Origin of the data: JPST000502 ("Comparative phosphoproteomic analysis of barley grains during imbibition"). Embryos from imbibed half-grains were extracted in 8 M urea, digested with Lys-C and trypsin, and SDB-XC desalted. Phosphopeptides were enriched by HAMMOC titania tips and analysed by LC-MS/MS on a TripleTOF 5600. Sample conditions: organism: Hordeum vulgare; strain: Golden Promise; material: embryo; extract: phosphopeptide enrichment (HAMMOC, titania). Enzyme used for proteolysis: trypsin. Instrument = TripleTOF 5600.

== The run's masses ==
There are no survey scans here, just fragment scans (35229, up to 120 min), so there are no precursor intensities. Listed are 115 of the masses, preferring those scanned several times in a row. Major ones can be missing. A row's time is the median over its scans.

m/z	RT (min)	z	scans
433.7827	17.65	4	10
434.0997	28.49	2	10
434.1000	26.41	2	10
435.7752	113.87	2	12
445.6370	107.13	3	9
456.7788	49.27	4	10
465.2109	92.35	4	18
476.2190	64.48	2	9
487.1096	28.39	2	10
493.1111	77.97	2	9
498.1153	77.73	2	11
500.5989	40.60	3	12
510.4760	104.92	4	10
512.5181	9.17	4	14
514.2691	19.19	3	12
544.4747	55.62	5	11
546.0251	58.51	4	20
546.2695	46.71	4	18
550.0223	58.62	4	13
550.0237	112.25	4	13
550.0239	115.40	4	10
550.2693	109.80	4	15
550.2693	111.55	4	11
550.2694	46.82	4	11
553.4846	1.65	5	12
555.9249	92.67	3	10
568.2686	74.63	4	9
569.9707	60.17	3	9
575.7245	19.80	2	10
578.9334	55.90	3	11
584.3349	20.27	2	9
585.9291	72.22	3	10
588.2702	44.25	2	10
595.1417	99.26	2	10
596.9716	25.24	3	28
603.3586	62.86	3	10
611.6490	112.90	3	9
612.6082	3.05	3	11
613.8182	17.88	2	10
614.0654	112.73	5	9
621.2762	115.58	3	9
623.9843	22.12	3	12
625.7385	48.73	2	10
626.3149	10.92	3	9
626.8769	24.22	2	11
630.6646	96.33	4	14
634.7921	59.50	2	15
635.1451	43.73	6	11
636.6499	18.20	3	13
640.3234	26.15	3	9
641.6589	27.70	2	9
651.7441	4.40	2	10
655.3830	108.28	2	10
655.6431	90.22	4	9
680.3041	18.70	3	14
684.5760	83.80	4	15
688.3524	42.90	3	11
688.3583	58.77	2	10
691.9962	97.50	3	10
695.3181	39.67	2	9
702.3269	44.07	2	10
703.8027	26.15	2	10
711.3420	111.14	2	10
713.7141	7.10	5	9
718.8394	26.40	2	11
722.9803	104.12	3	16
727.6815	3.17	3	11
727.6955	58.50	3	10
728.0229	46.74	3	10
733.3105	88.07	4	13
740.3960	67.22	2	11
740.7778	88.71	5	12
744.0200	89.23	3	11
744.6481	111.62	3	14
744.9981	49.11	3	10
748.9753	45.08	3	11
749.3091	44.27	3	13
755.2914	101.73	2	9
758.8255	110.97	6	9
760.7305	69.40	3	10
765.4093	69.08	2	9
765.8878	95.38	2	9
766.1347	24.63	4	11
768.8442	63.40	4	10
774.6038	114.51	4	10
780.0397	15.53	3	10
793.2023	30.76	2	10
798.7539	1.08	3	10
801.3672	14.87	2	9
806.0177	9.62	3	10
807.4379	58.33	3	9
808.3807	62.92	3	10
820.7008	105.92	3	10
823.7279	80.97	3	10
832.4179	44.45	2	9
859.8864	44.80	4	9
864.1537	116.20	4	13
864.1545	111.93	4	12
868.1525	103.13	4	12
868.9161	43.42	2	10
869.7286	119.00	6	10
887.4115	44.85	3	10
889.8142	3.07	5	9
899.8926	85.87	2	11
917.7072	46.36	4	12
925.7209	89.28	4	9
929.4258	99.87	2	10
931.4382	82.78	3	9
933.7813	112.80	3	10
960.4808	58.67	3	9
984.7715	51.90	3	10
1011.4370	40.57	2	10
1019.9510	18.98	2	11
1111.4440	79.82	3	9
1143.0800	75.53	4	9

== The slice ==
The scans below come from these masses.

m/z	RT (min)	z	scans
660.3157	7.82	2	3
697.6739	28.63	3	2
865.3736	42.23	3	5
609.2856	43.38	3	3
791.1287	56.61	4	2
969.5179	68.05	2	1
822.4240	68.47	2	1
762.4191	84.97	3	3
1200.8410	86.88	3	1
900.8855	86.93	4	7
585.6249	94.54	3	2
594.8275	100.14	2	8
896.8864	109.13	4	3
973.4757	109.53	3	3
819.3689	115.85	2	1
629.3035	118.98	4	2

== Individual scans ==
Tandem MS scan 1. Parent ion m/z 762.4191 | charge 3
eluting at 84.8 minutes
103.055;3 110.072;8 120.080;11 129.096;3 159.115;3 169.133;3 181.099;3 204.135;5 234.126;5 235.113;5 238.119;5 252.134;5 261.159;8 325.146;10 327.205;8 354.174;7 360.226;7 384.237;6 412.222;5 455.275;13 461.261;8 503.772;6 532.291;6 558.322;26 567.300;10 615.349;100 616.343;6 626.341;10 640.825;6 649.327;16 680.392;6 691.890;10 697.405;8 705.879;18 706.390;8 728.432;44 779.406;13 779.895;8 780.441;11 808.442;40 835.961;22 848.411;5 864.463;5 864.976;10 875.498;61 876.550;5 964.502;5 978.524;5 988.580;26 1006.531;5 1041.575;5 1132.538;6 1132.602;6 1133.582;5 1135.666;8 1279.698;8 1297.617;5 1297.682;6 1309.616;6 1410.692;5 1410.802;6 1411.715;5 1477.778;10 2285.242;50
Peptide matches:
  AGLGRPQQPTGSFLFLGPTGVGK 99%
Assigned peaks:
ion	m/z
immonium F	120.080
y2	204.135
int(FL)	261.159
y4	360.226
int(GLGR)	384.237
int(PTGVG)	412.222
b5	455.275
b10++	503.772
b11++	532.291
y6	558.322
b12-NH3++	567.300
y7	615.349
b13-NH3++	640.825
b13++	649.327
b7	680.392
b14++	705.879
y8	728.432
b15++	779.406
b8	808.442
b16++	835.961
b17++	864.463
y9	875.498
y10	988.580
b10	1006.531
b21++	1041.575
b12-H2O	1132.602
b12-NH3	1133.582
y11	1135.666
y13	1279.698
b13	1297.682
y15	1477.778
prec	2285.242

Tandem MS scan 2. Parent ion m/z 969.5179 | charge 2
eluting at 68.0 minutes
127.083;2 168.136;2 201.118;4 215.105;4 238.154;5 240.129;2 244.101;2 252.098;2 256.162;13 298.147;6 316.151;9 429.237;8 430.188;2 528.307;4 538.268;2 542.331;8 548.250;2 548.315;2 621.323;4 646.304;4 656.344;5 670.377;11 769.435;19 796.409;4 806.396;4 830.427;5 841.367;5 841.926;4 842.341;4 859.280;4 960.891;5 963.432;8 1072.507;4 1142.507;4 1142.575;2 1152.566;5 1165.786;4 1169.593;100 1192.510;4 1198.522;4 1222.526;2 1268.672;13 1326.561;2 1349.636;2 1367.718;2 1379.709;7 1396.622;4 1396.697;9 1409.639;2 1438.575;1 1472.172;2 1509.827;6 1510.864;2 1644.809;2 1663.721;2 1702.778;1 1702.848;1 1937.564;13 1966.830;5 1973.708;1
Peptide matches:
  SDILIQVPNGALAGGGGEAAK 90%
Assigned peaks:
ion	m/z
b3	316.151
b4	429.237
y8	646.304
b6	670.377
b7	769.435
y10	830.427
y14-NH3	1152.566
y14	1169.593
y15	1268.672
y16-NH3	1379.709
y16	1396.697
y17	1509.827
b19-H2O	1702.848

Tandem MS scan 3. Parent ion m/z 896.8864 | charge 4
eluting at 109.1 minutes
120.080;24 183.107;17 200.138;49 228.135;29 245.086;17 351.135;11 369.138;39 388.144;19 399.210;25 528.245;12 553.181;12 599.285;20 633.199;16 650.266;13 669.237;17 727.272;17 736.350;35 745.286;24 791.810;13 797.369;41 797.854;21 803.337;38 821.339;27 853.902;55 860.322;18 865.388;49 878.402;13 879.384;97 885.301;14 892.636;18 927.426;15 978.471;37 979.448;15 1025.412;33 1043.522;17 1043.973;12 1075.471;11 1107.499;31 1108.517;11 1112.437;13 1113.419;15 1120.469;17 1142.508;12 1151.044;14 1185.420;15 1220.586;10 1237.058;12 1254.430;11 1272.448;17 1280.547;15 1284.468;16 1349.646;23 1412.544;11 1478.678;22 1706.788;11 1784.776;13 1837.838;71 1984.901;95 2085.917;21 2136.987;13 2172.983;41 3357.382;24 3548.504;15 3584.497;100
Peptide matches:
  NLPSDS(ph)PSFSGDQSTFMLDEELELEHAEHSR 70%
  NLPS(ph)DSPSFSGDQSTFMLDEELELEHAEHSR 15%
  NLPSDSPS(ph)FSGDQSTFMLDEELELEHAEHSR 5%
  DLPSNSPS(ph)FSGDQSTFMLDEELELEHAEHSR 5%
Assigned peaks for the leading candidate:
ion	m/z
immonium F	120.080
a2	200.138
b2	228.135
int(SGDQ)	388.144
y3	399.210
y4	528.245
y5	599.285
y6	736.350
y13++	797.369
y14++	853.902
b8-H2O	860.322
y7	865.388
prec-NH3++++	892.636
b9-H3PO4	927.426
y8	978.471
b9	1025.412
y9	1107.499
b10	1112.437
y19-NH3++	1142.508
y19++	1151.044
y10	1220.586
y21++	1237.058
y22++	1280.547
b12	1284.468
y11	1349.646
b13	1412.544
y12	1478.678
y14	1706.788
y15	1837.838
y16	1984.901
y17	2085.917
y18	2172.983
y29	3357.382
prec	3584.497

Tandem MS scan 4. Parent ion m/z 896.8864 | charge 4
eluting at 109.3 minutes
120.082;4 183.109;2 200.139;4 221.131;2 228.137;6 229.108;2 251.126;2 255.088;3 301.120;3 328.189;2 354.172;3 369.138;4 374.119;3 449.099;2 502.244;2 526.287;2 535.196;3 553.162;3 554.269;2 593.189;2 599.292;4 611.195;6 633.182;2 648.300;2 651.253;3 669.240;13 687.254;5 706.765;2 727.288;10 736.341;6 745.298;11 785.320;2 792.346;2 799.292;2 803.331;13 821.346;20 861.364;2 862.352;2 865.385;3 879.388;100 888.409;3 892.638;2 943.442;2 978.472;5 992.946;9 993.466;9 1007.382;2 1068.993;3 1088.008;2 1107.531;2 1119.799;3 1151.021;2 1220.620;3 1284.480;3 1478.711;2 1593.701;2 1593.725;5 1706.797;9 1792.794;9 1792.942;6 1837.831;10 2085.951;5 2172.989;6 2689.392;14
Peptide matches:
  NLPSDS(ph)PSFSGDQSTFMLDEELELEHAEHSR 60%
  NLPS(ph)DSPSFSGDQSTFMLDEELELEHAEHSR 15%
  DLPSNS(ph)PSFSGDQSTFMLDEELELEHAEHSR 15%
  NLPSDSPS(ph)FSGDQSTFMLDEELELEHAEHSR 5%
Assigned peaks for the leading candidate:
ion	m/z
immonium F	120.082
a2	200.139
b2	228.137
int(DEE)	374.119
y9++	554.269
y5	599.292
y6	736.341
y7	865.385
prec-NH3++++	892.638
y8	978.472
y16++	992.946
b9-H2O	1007.382
y9	1107.531
y29+++	1119.799
y19++	1151.021
y10	1220.620
b12	1284.480
y12	1478.711
y13	1593.725
y14	1706.797
y15	1837.831
y17	2085.951
y18	2172.989

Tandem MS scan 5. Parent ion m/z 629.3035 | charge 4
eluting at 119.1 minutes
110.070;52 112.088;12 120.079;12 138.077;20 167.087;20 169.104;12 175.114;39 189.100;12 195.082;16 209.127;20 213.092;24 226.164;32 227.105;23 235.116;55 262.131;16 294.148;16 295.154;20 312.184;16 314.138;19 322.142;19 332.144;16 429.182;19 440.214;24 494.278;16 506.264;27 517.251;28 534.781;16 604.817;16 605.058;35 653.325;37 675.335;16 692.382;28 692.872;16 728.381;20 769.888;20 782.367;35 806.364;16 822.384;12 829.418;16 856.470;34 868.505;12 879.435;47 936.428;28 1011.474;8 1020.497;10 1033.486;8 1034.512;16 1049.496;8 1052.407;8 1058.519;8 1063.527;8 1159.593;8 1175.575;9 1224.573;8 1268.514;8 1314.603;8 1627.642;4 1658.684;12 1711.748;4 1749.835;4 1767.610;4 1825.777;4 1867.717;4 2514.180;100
Peptide matches:
  KPHSIVGHPDFVS(ph)PGPEFGHHR 90%
Assigned peaks:
ion	m/z
immonium H	110.070
immonium R-NH3	112.088
immonium F	120.079
b2-NH3	209.127
y2-NH3	295.154
y2	312.184
int(GHH)	332.144
y7++	440.214
y4	506.264
y9++	517.251
b10++	534.781
prec-H3PO4++++	604.817
y5	653.325
y6	782.367
b8	856.470
y7	879.435
y8	936.428
y9	1033.486
y14	1658.684
prec	2514.180

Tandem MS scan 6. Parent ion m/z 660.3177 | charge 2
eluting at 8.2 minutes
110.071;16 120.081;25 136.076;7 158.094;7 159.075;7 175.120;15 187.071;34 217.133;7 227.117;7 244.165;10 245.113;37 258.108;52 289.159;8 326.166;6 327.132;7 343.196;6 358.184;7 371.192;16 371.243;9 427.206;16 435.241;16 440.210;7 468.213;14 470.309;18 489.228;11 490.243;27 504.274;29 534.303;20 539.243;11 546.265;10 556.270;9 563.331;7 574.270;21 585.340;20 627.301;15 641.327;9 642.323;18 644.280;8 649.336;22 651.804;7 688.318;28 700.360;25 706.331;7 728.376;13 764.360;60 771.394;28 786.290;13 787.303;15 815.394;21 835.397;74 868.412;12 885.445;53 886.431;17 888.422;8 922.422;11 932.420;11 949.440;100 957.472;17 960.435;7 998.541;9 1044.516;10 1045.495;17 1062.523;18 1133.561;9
Peptide matches:
  GEALNADDVM(ox)IR 85%
  GEALNADDVM(ox)LR 15%
These differ only by I and L, which have the same mass.
Assigned peaks for the leading candidate:
ion	m/z
y1-NH3	158.094
a2	159.075
y1	175.120
b2	187.071
b3	258.108
a4	343.196
b4	371.192
y3-CH4SO	371.243
y3	435.241
b5-NH3	468.213
y4-CH4SO	470.309
y4	534.303
b6-NH3	539.243
b6	556.270
y5	649.336
prec-NH3++	651.804
y6-CH4SO	700.360
y6	764.360
y7-CH4SO	771.394
y7	835.397
y8-CH4SO	885.445
y8-NH3	932.420
y8	949.440
y9-H2O	1044.516
y9-NH3	1045.495
y9	1062.523
y10	1133.561

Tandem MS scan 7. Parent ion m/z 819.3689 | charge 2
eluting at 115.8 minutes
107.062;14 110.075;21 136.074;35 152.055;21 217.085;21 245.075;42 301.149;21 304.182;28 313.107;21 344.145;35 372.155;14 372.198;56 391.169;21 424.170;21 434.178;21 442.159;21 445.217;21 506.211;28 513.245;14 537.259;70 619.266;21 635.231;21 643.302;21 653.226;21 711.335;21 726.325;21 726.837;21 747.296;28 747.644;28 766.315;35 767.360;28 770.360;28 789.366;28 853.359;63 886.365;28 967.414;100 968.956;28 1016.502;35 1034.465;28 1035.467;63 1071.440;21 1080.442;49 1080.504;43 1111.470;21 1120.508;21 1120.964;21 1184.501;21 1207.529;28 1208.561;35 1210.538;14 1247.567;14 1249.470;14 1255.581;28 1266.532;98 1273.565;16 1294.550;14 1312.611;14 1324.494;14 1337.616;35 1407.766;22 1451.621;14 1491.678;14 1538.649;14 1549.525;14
Peptide matches:
  VSNAGELNSLM(ox)DDEK 99%
Assigned peaks:
ion	m/z
b3	301.149
y4	506.211
y5-H2O	635.231
y13++	726.325
y6	766.315
b8-H2O	767.360
y7-CH4SO	789.366
y7	853.359
y8	967.414
y9	1080.504
b12	1247.567
y11	1266.532
y13	1451.621
y14	1538.649

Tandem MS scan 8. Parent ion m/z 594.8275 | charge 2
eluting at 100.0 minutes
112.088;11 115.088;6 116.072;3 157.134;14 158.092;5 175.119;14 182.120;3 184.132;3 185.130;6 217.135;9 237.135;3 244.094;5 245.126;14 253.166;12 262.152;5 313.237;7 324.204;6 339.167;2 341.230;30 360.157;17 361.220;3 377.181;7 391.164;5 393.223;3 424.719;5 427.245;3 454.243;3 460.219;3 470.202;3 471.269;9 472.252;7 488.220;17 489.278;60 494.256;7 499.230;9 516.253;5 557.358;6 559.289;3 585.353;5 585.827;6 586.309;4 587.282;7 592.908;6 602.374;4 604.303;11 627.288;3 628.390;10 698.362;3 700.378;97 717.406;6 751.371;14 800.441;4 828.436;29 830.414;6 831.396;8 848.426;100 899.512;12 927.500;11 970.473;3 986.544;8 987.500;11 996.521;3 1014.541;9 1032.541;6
Peptide matches:
  ALRPFDQVSR 99%
Assigned peaks:
ion	m/z
immonium R-NH3	112.088
a2	157.134
y1-NH3	158.092
y1	175.119
b2	185.130
int(DQ)	244.094
y2-NH3	245.126
y2	262.152
a3	313.237
b3-NH3	324.204
b3	341.230
int(PFD)	360.157
y3	361.220
int(FDQ)	391.164
y7++	424.719
y4-H2O	471.269
y4-NH3	472.252
y4	489.278
y8-NH3++	494.256
int(RPFD)	516.253
a5	557.358
b5	585.353
prec-H2O++	585.827
prec-NH3++	586.309
y5-NH3	587.282
y5	604.303
b6	700.378
y6	751.371
a7	800.441
b7	828.436
y7-H2O	830.414
y7-NH3	831.396
y7	848.426
a8	899.512
b8	927.500
a9	986.544
y8-NH3	987.500
b9-H2O	996.521
b9	1014.541

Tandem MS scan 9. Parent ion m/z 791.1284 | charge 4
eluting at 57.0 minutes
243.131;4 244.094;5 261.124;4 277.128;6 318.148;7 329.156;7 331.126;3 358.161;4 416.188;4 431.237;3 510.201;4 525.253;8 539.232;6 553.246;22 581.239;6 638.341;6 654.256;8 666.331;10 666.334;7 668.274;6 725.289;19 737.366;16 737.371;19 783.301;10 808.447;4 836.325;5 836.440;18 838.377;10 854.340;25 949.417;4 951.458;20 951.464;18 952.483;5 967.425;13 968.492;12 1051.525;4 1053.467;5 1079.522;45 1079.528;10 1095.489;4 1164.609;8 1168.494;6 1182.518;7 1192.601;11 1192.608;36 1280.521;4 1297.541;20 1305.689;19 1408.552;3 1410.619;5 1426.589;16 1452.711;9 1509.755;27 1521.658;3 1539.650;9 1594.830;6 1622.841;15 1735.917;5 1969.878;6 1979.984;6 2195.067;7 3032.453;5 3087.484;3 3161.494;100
Peptide matches:
  RGDSHLAVDQLLM(ox)GLLEDSQIADC(gsh)LK 90%
Assigned peaks:
ion	m/z
int(DQ)	244.094
b5++	277.128
int(LM(ox)G)	318.148
b3	329.156
int(DSQ)	331.126
int(LED)	358.161
b4	416.188
a5	525.253
y7-H2O++	539.232
b5	553.246
a6	638.341
b6	666.331
y3	668.274
b7	737.371
y4	783.301
a8	808.447
y5-H2O	836.325
b8	836.440
y5	854.340
y6-H2O	949.417
b9	951.464
y6	967.425
a10	1051.525
b10	1079.522
y7	1095.489
a11	1164.609
y8	1182.518
b11	1192.608
y9-NH3	1280.521
y9	1297.541
b12	1305.689
y10-H2O	1408.552
y10	1426.589
b13	1452.711
b14	1509.755
y11-H2O	1521.658
y11	1539.650
a15	1594.830
b15	1622.841
b16	1735.917
y15	1969.878
b18	1979.984
b20	2195.067
prec	3161.494

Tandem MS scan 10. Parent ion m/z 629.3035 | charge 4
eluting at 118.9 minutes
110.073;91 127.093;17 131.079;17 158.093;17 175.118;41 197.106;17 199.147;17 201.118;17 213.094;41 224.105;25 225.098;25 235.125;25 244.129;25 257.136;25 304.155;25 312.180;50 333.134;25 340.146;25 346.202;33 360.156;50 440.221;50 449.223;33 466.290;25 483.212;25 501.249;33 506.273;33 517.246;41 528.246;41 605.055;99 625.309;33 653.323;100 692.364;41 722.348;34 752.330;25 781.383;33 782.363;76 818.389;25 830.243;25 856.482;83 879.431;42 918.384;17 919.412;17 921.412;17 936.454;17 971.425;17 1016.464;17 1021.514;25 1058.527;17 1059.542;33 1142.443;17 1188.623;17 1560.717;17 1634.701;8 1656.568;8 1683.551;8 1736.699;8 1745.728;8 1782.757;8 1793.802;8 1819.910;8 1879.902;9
Same precursor as scan 5 and at about the same time. Shared peaks include that scan's b8, y2, y5, y6, y7, y7++ and y9++.
Peptide matches:
  KPHSIVGHPDFVS(ph)PGPEFGHHR 90%
Assigned peaks:
ion	m/z
immonium H	110.073
y1-NH3	158.093
y1	175.118
int(HS-CO)	197.106
int(HS)	225.098
y2	312.180
int(PDF)	360.156
y7++	440.221
y9++	517.246
int(PGPEF)	528.246
y5	653.323
b13-H3PO4++	692.364
y6	782.363
b15++	818.389
b8	856.482
y7	879.431
y16-NH3++	918.384
y8-NH3	919.412
y8	936.454
y9-NH3	1016.464
b14-H2O	1560.717

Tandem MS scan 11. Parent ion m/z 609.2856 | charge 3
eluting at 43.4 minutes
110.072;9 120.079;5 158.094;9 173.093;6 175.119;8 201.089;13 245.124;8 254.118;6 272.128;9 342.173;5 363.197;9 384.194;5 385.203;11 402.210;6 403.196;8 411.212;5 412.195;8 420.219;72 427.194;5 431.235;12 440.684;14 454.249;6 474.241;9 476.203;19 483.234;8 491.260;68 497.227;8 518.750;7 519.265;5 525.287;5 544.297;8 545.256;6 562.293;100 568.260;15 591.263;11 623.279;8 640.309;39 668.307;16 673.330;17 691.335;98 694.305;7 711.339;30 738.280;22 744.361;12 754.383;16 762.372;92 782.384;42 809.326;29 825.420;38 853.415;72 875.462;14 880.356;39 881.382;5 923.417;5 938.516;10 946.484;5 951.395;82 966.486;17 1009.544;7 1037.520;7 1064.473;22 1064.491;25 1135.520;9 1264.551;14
Peptide matches:
  ADS(ph)RLDAAALAEAAGTSR 99%
Assigned peaks:
ion	m/z
y1-NH3	158.094
y1	175.119
y2-NH3	245.124
y3	363.197
y4-H2O	402.210
y4-NH3	403.196
b4-H3PO4	412.195
y4	420.219
b8++	440.684
b9++	476.203
y5	491.260
b11-H3PO4++	519.265
b5-H3PO4	525.287
y6	562.293
b11++	568.260
b6-H3PO4	640.309
b13++	668.307
y7-H2O	673.330
y7	691.335
b7-H3PO4	711.339
b6	738.280
y8-H2O	744.361
y8	762.372
b8-H3PO4	782.384
b7	809.326
b9-H3PO4	853.415
y9	875.462
b8	880.356
y10	946.484
b9	951.395
b10-H3PO4	966.486
b11-H3PO4	1037.520
b10	1064.473
b11	1135.520
b12	1264.551

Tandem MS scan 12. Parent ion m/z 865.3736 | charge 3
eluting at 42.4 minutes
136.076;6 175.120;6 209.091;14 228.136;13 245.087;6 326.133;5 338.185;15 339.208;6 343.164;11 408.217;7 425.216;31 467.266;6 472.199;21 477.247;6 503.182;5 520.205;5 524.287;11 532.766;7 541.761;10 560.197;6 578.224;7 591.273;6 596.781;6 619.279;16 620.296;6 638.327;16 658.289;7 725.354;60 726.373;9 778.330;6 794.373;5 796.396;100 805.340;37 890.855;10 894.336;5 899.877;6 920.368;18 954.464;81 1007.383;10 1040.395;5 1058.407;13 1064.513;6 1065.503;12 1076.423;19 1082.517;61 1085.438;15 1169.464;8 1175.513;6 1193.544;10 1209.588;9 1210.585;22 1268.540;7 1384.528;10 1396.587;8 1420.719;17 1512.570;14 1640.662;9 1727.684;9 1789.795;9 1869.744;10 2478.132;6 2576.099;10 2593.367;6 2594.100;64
Peptide matches:
  VQDEFGEDSS(ph)PLQQSAASNVSYR 95%
Assigned peaks:
ion	m/z
immonium Y	136.076
y1	175.120
b2	228.136
b3-NH3	326.133
y2	338.185
b3	343.164
y3	425.216
int(PLQQ)	467.266
b4	472.199
int(QDEF)	520.205
y4	524.287
y10-H2O++	532.766
y10++	541.761
y11-H2O++	596.781
b5	619.279
y5	638.327
b6-H2O	658.289
y6	725.354
y14++	794.373
y7	796.396
b7	805.340
b8	920.368
y9	954.464
b9	1007.383
y10-H2O	1064.513
y10-NH3	1065.503
b10-H3PO4	1076.423
y10	1082.517
y11-NH3	1193.544
y11	1210.585
b12	1384.528
y13	1420.719
b13	1512.570
b14	1640.662
b15	1727.684
y16	1789.795
b17	1869.744
prec	2594.100

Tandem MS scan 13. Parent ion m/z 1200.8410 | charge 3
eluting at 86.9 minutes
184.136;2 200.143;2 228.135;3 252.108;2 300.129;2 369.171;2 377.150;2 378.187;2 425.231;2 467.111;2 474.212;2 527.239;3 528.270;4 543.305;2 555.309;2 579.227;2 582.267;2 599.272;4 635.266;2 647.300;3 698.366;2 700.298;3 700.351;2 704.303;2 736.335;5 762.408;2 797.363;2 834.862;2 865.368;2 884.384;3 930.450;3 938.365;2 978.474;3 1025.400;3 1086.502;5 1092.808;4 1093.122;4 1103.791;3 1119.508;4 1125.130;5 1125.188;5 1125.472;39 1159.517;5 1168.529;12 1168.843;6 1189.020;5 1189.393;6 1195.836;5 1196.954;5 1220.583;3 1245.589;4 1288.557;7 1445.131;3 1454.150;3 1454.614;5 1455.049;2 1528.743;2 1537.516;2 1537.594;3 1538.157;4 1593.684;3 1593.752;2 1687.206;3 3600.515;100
Peptide matches:
  NLPSDS(ph)PSFSGDQSTFM(ox)LDEELELEHAEHSR 75%
  NLPSDSPS(ph)FSGDQSTFM(ox)LDEELELEHAEHSR 10%
The doubt is over which residue is modified.
Assigned peaks for the leading candidate:
ion	m/z
b2	228.135
b5	527.239
y5-NH3	582.267
y6	736.335
y13++	797.363
y8	978.474
b9	1025.400
y18-NH3++	1086.502
y29+++	1125.130
y10	1220.583
y22++	1288.557
y25-H2O++	1445.131
y25++	1454.150
y13	1593.684
y29++	1687.206
prec	3600.515

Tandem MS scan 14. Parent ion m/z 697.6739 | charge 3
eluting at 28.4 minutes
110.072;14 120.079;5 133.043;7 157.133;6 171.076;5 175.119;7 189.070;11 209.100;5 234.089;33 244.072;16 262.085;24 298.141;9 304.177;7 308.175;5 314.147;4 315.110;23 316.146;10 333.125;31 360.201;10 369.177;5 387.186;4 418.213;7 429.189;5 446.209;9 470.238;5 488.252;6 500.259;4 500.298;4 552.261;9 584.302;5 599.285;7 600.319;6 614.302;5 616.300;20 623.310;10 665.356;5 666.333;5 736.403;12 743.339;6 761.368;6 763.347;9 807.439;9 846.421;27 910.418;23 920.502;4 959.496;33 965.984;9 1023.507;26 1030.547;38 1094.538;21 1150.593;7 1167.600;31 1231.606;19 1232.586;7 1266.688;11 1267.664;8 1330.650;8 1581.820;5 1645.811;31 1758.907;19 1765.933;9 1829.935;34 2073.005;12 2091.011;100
Peptide matches:
  C(cam)TAIDSIVHAIFM(ox)QQGQR 99%
Assigned peaks:
ion	m/z
immonium H	110.072
immonium F	120.079
a1	133.043
y1	175.119
a2	234.089
b2-H2O	244.072
b2	262.085
int(QQG)	314.147
b3-H2O	315.110
b3	333.125
y3	360.201
int(AIDS)	387.186
a4	418.213
b4	446.209
y4	488.252
y10-CH4SO++	584.302
y5-NH3	599.285
y10++	616.300
b7-H2O	743.339
y6	763.347
y7-CH4SO	846.421
y7	910.418
y17++	965.984
y8	1023.507
y9-CH4SO	1030.547
y9	1094.538
y10-CH4SO	1167.600
y10	1231.606
y11	1330.650
y14-CH4SO	1581.820
y14	1645.811
y15	1758.907
y16-CH4SO	1765.933
y16	1829.935
prec	2091.011

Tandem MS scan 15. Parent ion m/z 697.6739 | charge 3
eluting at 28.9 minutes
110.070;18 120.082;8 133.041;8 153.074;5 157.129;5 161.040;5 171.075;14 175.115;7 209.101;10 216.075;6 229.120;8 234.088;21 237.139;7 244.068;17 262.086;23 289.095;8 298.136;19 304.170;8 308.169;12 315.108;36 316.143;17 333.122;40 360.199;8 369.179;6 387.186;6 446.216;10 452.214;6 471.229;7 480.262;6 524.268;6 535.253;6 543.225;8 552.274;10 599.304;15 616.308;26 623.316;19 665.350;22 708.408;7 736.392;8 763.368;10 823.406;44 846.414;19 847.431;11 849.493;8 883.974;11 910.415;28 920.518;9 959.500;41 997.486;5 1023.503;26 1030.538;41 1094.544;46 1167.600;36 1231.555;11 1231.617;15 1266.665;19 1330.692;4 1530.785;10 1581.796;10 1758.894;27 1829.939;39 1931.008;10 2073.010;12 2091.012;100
The same precursor as scan 14. The peaks in common include scan 14's b3, y3, y7, y8, y9, y10, y15 and y16.
Peptide matches:
  C(cam)TAIDSIVHAIFM(ox)QQGQR 99%
Assigned peaks:
ion	m/z
immonium H	110.070
immonium F	120.082
a1	133.041
int(ID)	229.120
a2	234.088
b2	262.086
int(VHA)	308.169
b3-H2O	315.108
b3	333.122
y3	360.199
int(AIDS)	387.186
y4-NH3	471.229
b5-H2O	543.225
y5	616.308
y14++	823.406
y7	910.415
y8-CH4SO	959.500
b9	997.486
y8	1023.503
y9-CH4SO	1030.538
y9	1094.544
y10-CH4SO	1167.600
y10	1231.617
y11-CH4SO	1266.665
y11	1330.692
y13	1530.785
y15	1758.894
y16	1829.939
y17	1931.008
prec	2091.012

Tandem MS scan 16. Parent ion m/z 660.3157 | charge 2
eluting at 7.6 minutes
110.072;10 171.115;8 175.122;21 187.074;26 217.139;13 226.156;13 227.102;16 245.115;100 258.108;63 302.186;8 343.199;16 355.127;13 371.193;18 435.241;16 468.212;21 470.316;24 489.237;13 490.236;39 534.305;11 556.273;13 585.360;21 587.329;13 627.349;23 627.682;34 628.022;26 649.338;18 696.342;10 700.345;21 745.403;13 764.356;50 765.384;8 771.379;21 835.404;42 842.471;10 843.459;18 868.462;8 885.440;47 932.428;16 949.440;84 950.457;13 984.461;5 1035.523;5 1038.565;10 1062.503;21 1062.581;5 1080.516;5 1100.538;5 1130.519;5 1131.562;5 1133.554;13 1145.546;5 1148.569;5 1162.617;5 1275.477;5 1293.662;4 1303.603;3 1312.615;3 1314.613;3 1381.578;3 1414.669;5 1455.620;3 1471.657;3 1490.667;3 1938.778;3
The same precursor as scan 6. The peaks in common include scan 6's y1, y3, y4, y5, y6, y7, y8 and y10.
Peptide matches:
  GEALNADDVM(ox)IR 85%
  GEALNADDVM(ox)LR 15%
These differ only by I and L, which have the same mass.
Assigned peaks for the leading candidate:
ion	m/z
y1	175.122
b2	187.074
b3	258.108
a4	343.199
b4	371.193
y3	435.241
b5-NH3	468.212
y4	534.305
b6	556.273
y5	649.338
y6	764.356
y7	835.404
y8-CH4SO	885.440
y8-NH3	932.428
y8	949.440
y10	1133.554

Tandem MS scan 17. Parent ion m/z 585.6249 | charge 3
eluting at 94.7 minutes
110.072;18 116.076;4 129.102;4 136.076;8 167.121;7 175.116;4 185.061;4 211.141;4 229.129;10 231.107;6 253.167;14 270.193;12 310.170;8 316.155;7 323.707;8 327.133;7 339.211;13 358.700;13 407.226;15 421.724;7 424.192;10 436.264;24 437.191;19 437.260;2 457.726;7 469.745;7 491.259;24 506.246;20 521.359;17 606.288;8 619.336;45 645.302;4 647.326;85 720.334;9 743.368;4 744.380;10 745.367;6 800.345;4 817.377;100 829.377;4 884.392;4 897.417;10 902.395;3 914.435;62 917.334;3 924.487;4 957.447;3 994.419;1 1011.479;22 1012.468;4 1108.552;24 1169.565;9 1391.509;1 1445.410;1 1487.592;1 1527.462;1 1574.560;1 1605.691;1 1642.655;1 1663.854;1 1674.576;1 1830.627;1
Peptide matches:
  LRS(ph)PLPPPPNDSASAR 99%
Assigned peaks:
ion	m/z
y1	175.116
y2-NH3	229.129
b2-NH3	253.167
b2	270.193
b6-H3PO4++	323.707
b3-H3PO4	339.211
b4-H3PO4	436.264
b3	437.191
y9++	457.726
b8++	469.745
y5	491.259
y10++	506.246
y6	606.288
a5	619.336
b5	647.326
y7	720.334
b6	744.380
y8-NH3	800.345
y8	817.377
y9-NH3	897.417
y9	914.435
y10	1011.479
y11	1108.552

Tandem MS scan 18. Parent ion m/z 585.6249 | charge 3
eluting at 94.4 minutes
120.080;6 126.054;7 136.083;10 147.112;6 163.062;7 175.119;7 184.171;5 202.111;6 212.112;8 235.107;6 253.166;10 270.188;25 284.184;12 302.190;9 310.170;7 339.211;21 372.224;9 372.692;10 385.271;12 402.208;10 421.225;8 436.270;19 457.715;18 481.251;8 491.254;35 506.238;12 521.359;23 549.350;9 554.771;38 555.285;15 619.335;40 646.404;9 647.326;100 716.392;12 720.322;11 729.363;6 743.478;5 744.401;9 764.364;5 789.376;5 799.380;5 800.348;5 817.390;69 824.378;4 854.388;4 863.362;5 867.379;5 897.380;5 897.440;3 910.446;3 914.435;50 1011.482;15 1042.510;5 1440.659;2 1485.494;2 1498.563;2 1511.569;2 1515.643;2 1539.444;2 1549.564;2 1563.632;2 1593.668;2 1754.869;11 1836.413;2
Same precursor as scan 17 and at about the same time. The peaks in common include scan 17's y1, y5, y7, y8, y9, y9++, y10 and y10++.
Peptide matches:
  LRS(ph)PLPPPPNDSASAR 99%
Assigned peaks:
ion	m/z
y1	175.119
b2-NH3	253.166
b2	270.188
b3-H3PO4	339.211
b6++	372.692
b7++	421.225
b4-H3PO4	436.270
y9++	457.715
y5	491.254
y10++	506.238
b5-H3PO4	549.350
y11++	554.771
b6-H3PO4	646.404
b5	647.326
y7	720.322
y8-H2O	799.380
y8-NH3	800.348
y8	817.390
y9	914.435
y10	1011.482

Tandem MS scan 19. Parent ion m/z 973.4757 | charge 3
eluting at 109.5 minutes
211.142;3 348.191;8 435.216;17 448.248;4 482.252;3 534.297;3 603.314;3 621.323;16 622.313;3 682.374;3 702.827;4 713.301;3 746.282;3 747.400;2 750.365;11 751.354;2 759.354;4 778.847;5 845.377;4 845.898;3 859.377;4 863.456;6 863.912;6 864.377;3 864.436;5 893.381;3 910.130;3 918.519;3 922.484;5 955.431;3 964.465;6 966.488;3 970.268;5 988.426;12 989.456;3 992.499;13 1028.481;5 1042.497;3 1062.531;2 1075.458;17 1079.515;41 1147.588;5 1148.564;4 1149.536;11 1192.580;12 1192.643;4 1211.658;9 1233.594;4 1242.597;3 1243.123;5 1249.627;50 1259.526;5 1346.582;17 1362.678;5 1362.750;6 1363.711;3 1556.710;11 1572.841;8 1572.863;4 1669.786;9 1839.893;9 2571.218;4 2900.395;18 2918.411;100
Peptide matches:
  DNSEDGKLESPSSPLIGLSEIESVSSNK 99%
Assigned peaks:
ion	m/z
int(PL)	211.142
y3	348.191
y4	435.216
y5	534.297
y6-H2O	603.314
y6	621.323
b14-H2O++	713.301
b7	746.282
y7	750.365
b15++	778.847
b8	859.377
y8	863.456
b17++	863.912
y18++	922.484
b9	988.426
y9	992.499
b20++	1028.481
b10	1075.458
y10	1079.515
b22++	1149.536
b24-H2O++	1233.594
b24++	1242.597
y12	1249.627
b12	1259.526
b13	1346.582
b15	1556.710
y15	1572.841
b16	1669.786
b18	1839.893
b25	2571.218
prec	2918.411

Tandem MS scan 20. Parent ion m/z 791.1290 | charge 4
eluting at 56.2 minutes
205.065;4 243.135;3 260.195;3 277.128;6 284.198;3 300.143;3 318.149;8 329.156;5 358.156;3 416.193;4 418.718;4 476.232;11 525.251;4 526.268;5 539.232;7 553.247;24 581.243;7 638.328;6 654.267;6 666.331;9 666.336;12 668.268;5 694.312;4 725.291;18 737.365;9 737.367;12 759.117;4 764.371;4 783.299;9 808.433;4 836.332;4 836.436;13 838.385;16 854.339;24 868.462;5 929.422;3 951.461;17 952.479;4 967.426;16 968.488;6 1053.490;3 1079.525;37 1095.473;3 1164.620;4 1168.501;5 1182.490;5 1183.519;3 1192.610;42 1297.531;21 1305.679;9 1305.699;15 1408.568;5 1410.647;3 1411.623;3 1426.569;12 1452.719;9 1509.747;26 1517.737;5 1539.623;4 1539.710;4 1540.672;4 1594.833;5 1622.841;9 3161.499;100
Same precursor as scan 9. The peaks in common include that scan's b15, y3, y4, y5, y6, y7, y9 and y10.
Peptide matches:
  RGDSHLAVDQLLM(ox)GLLEDSQIADC(gsh)LK 90%
Assigned peaks:
ion	m/z
int(M(ox)G)	205.065
int(LE)	243.135
y2	260.195
b5++	277.128
int(LAV)	284.198
int(LM(ox)G)	318.149
b3	329.156
b4	416.193
b8++	418.718
b9++	476.232
a5	525.251
y7-H2O++	539.232
b5	553.247
b6	666.331
y3	668.268
b7	737.367
y4	783.299
y5-H2O	836.332
b8	836.436
y5	854.339
b16++	868.462
b9	951.461
y6	967.426
b10	1079.525
y7	1095.473
y8	1182.490
b11	1192.610
y9	1297.531
b12	1305.699
y10-H2O	1408.568
y10	1426.569
b13	1452.719
b14	1509.747
a15	1594.833
b15	1622.841
prec	3161.499

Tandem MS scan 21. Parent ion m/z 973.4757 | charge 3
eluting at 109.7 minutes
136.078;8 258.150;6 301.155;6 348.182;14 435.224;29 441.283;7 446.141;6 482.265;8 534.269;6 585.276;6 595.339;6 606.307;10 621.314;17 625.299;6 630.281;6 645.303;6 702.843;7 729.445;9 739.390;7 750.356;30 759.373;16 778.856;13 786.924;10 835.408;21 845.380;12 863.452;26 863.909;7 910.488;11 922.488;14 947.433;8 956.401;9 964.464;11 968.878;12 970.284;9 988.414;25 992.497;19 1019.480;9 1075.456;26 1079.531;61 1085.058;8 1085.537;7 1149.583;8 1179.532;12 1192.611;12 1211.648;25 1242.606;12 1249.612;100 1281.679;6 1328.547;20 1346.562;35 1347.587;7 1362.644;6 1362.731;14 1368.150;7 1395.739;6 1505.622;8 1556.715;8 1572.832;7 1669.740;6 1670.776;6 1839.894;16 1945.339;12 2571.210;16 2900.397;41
The same precursor as scan 19 and at about the same time. Shared peaks include scan 19's y6, y7, y8, y9, y10, y12, y15 and y18++.
Peptide matches:
  DNSEDGKLESPSSPLIGLSEIESVSSNK 99%
Assigned peaks:
ion	m/z
y3	348.182
y4	435.224
y6	621.314
b12++	630.281
y7	750.356
b15++	778.856
y15++	786.924
b16++	835.408
y8	863.452
b17++	863.909
y18++	922.488
b9	988.414
y9	992.497
b20-H2O++	1019.480
b10	1075.456
y10	1079.531
y11	1192.611
b24++	1242.606
y12	1249.612
b13-H2O	1328.547
b13	1346.562
y13	1362.731
b15	1556.715
y15	1572.832
b18	1839.894
b25	2571.210

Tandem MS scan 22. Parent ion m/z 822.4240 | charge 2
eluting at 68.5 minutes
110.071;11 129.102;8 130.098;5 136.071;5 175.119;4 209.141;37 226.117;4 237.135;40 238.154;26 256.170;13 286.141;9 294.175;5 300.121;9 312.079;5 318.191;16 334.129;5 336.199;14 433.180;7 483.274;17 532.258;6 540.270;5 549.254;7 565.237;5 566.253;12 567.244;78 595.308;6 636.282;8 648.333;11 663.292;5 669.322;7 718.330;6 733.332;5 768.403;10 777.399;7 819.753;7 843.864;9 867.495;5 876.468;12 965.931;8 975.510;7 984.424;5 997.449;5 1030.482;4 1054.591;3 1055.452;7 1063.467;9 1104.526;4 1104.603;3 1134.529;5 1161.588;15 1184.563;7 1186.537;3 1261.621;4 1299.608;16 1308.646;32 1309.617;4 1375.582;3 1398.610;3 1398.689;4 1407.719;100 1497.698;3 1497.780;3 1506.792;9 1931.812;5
Peptide matches:
  HVVFGEVVEGMDVVK 99%
Assigned peaks:
ion	m/z
immonium H	110.071
y1-H2O	129.102
a2	209.141
b2	237.135
int(GEV)	286.141
b3-H2O	318.191
b3	336.199
b4	483.274
y6	648.333
b7	768.403
y9	975.510
y11	1161.588
b11	1184.563
b12	1299.608
y12	1308.646
b13	1398.689
y13	1407.719
y14	1506.792

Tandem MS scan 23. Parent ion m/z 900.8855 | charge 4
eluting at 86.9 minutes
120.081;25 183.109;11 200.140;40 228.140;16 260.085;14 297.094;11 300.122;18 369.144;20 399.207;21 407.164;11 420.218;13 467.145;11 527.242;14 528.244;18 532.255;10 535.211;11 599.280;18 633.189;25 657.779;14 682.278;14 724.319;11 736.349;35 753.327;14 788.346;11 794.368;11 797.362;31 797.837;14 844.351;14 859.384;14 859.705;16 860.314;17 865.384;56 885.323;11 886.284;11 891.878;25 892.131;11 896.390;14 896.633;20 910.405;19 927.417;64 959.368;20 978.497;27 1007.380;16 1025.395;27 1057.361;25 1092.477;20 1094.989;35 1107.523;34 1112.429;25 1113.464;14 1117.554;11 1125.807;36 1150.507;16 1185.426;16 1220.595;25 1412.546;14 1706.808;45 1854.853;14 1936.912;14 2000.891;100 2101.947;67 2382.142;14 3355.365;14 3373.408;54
Peptide matches:
  NLPSDS(ph)PSFSGDQSTFM(ox)LDEELELEHAEHSR 75%
  NLPSDSPS(ph)FSGDQSTFM(ox)LDEELELEHAEHSR 10%
  NLPSDSPSFS(ph)GDQSTFM(ox)LDEELELEHAEHSR 5%
The doubt is over which residue is modified.
Assigned peaks for the leading candidate:
ion	m/z
immonium F	120.081
a2	200.140
int(SGD)	260.085
y3	399.207
b5	527.242
y4	528.244
y5	599.280
y6	736.349
y13-H2O++	788.346
y13++	797.362
y22+++	859.384
b8-H2O	860.314
y7	865.384
prec-H2O++++	896.390
prec-NH3++++	896.633
y15++	927.417
b9-H2O	1007.380
b9	1025.395
y18++	1094.989
y9	1107.523
b10	1112.429
y19-NH3++	1150.507
y10	1220.595
b13	1412.546
y14	1706.808
y16	2000.891
y17	2101.947
y29-H2O	3355.365
y29	3373.408

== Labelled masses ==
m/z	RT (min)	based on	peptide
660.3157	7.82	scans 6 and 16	GEALNADDVM(ox)IR
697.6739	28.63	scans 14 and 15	C(cam)TAIDSIVHAIFM(ox)QQGQR
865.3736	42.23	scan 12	VQDEFGEDSS(ph)PLQQSAASNVSYR
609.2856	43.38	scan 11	ADS(ph)RLDAAALAEAAGTSR
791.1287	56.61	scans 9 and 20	RGDSHLAVDQLLM(ox)GLLEDSQIADC(gsh)LK
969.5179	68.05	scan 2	SDILIQVPNGALAGGGGEAAK
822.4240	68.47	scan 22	HVVFGEVVEGMDVVK
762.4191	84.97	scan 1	AGLGRPQQPTGSFLFLGPTGVGK
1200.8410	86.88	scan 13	NLPSDS(ph)PSFSGDQSTFM(ox)LDEELELEHAEHSR (site uncertain)
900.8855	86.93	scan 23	NLPSDS(ph)PSFSGDQSTFM(ox)LDEELELEHAEHSR (site uncertain)
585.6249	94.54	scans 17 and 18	LRS(ph)PLPPPPNDSASAR
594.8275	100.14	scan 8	ALRPFDQVSR
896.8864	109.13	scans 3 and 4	NLPSDS(ph)PSFSGDQSTFMLDEELELEHAEHSR (site uncertain)
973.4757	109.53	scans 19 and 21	DNSEDGKLESPSSPLIGLSEIESVSSNK
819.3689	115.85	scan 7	VSNAGELNSLM(ox)DDEK
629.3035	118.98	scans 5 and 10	KPHSIVGHPDFVS(ph)PGPEFGHHR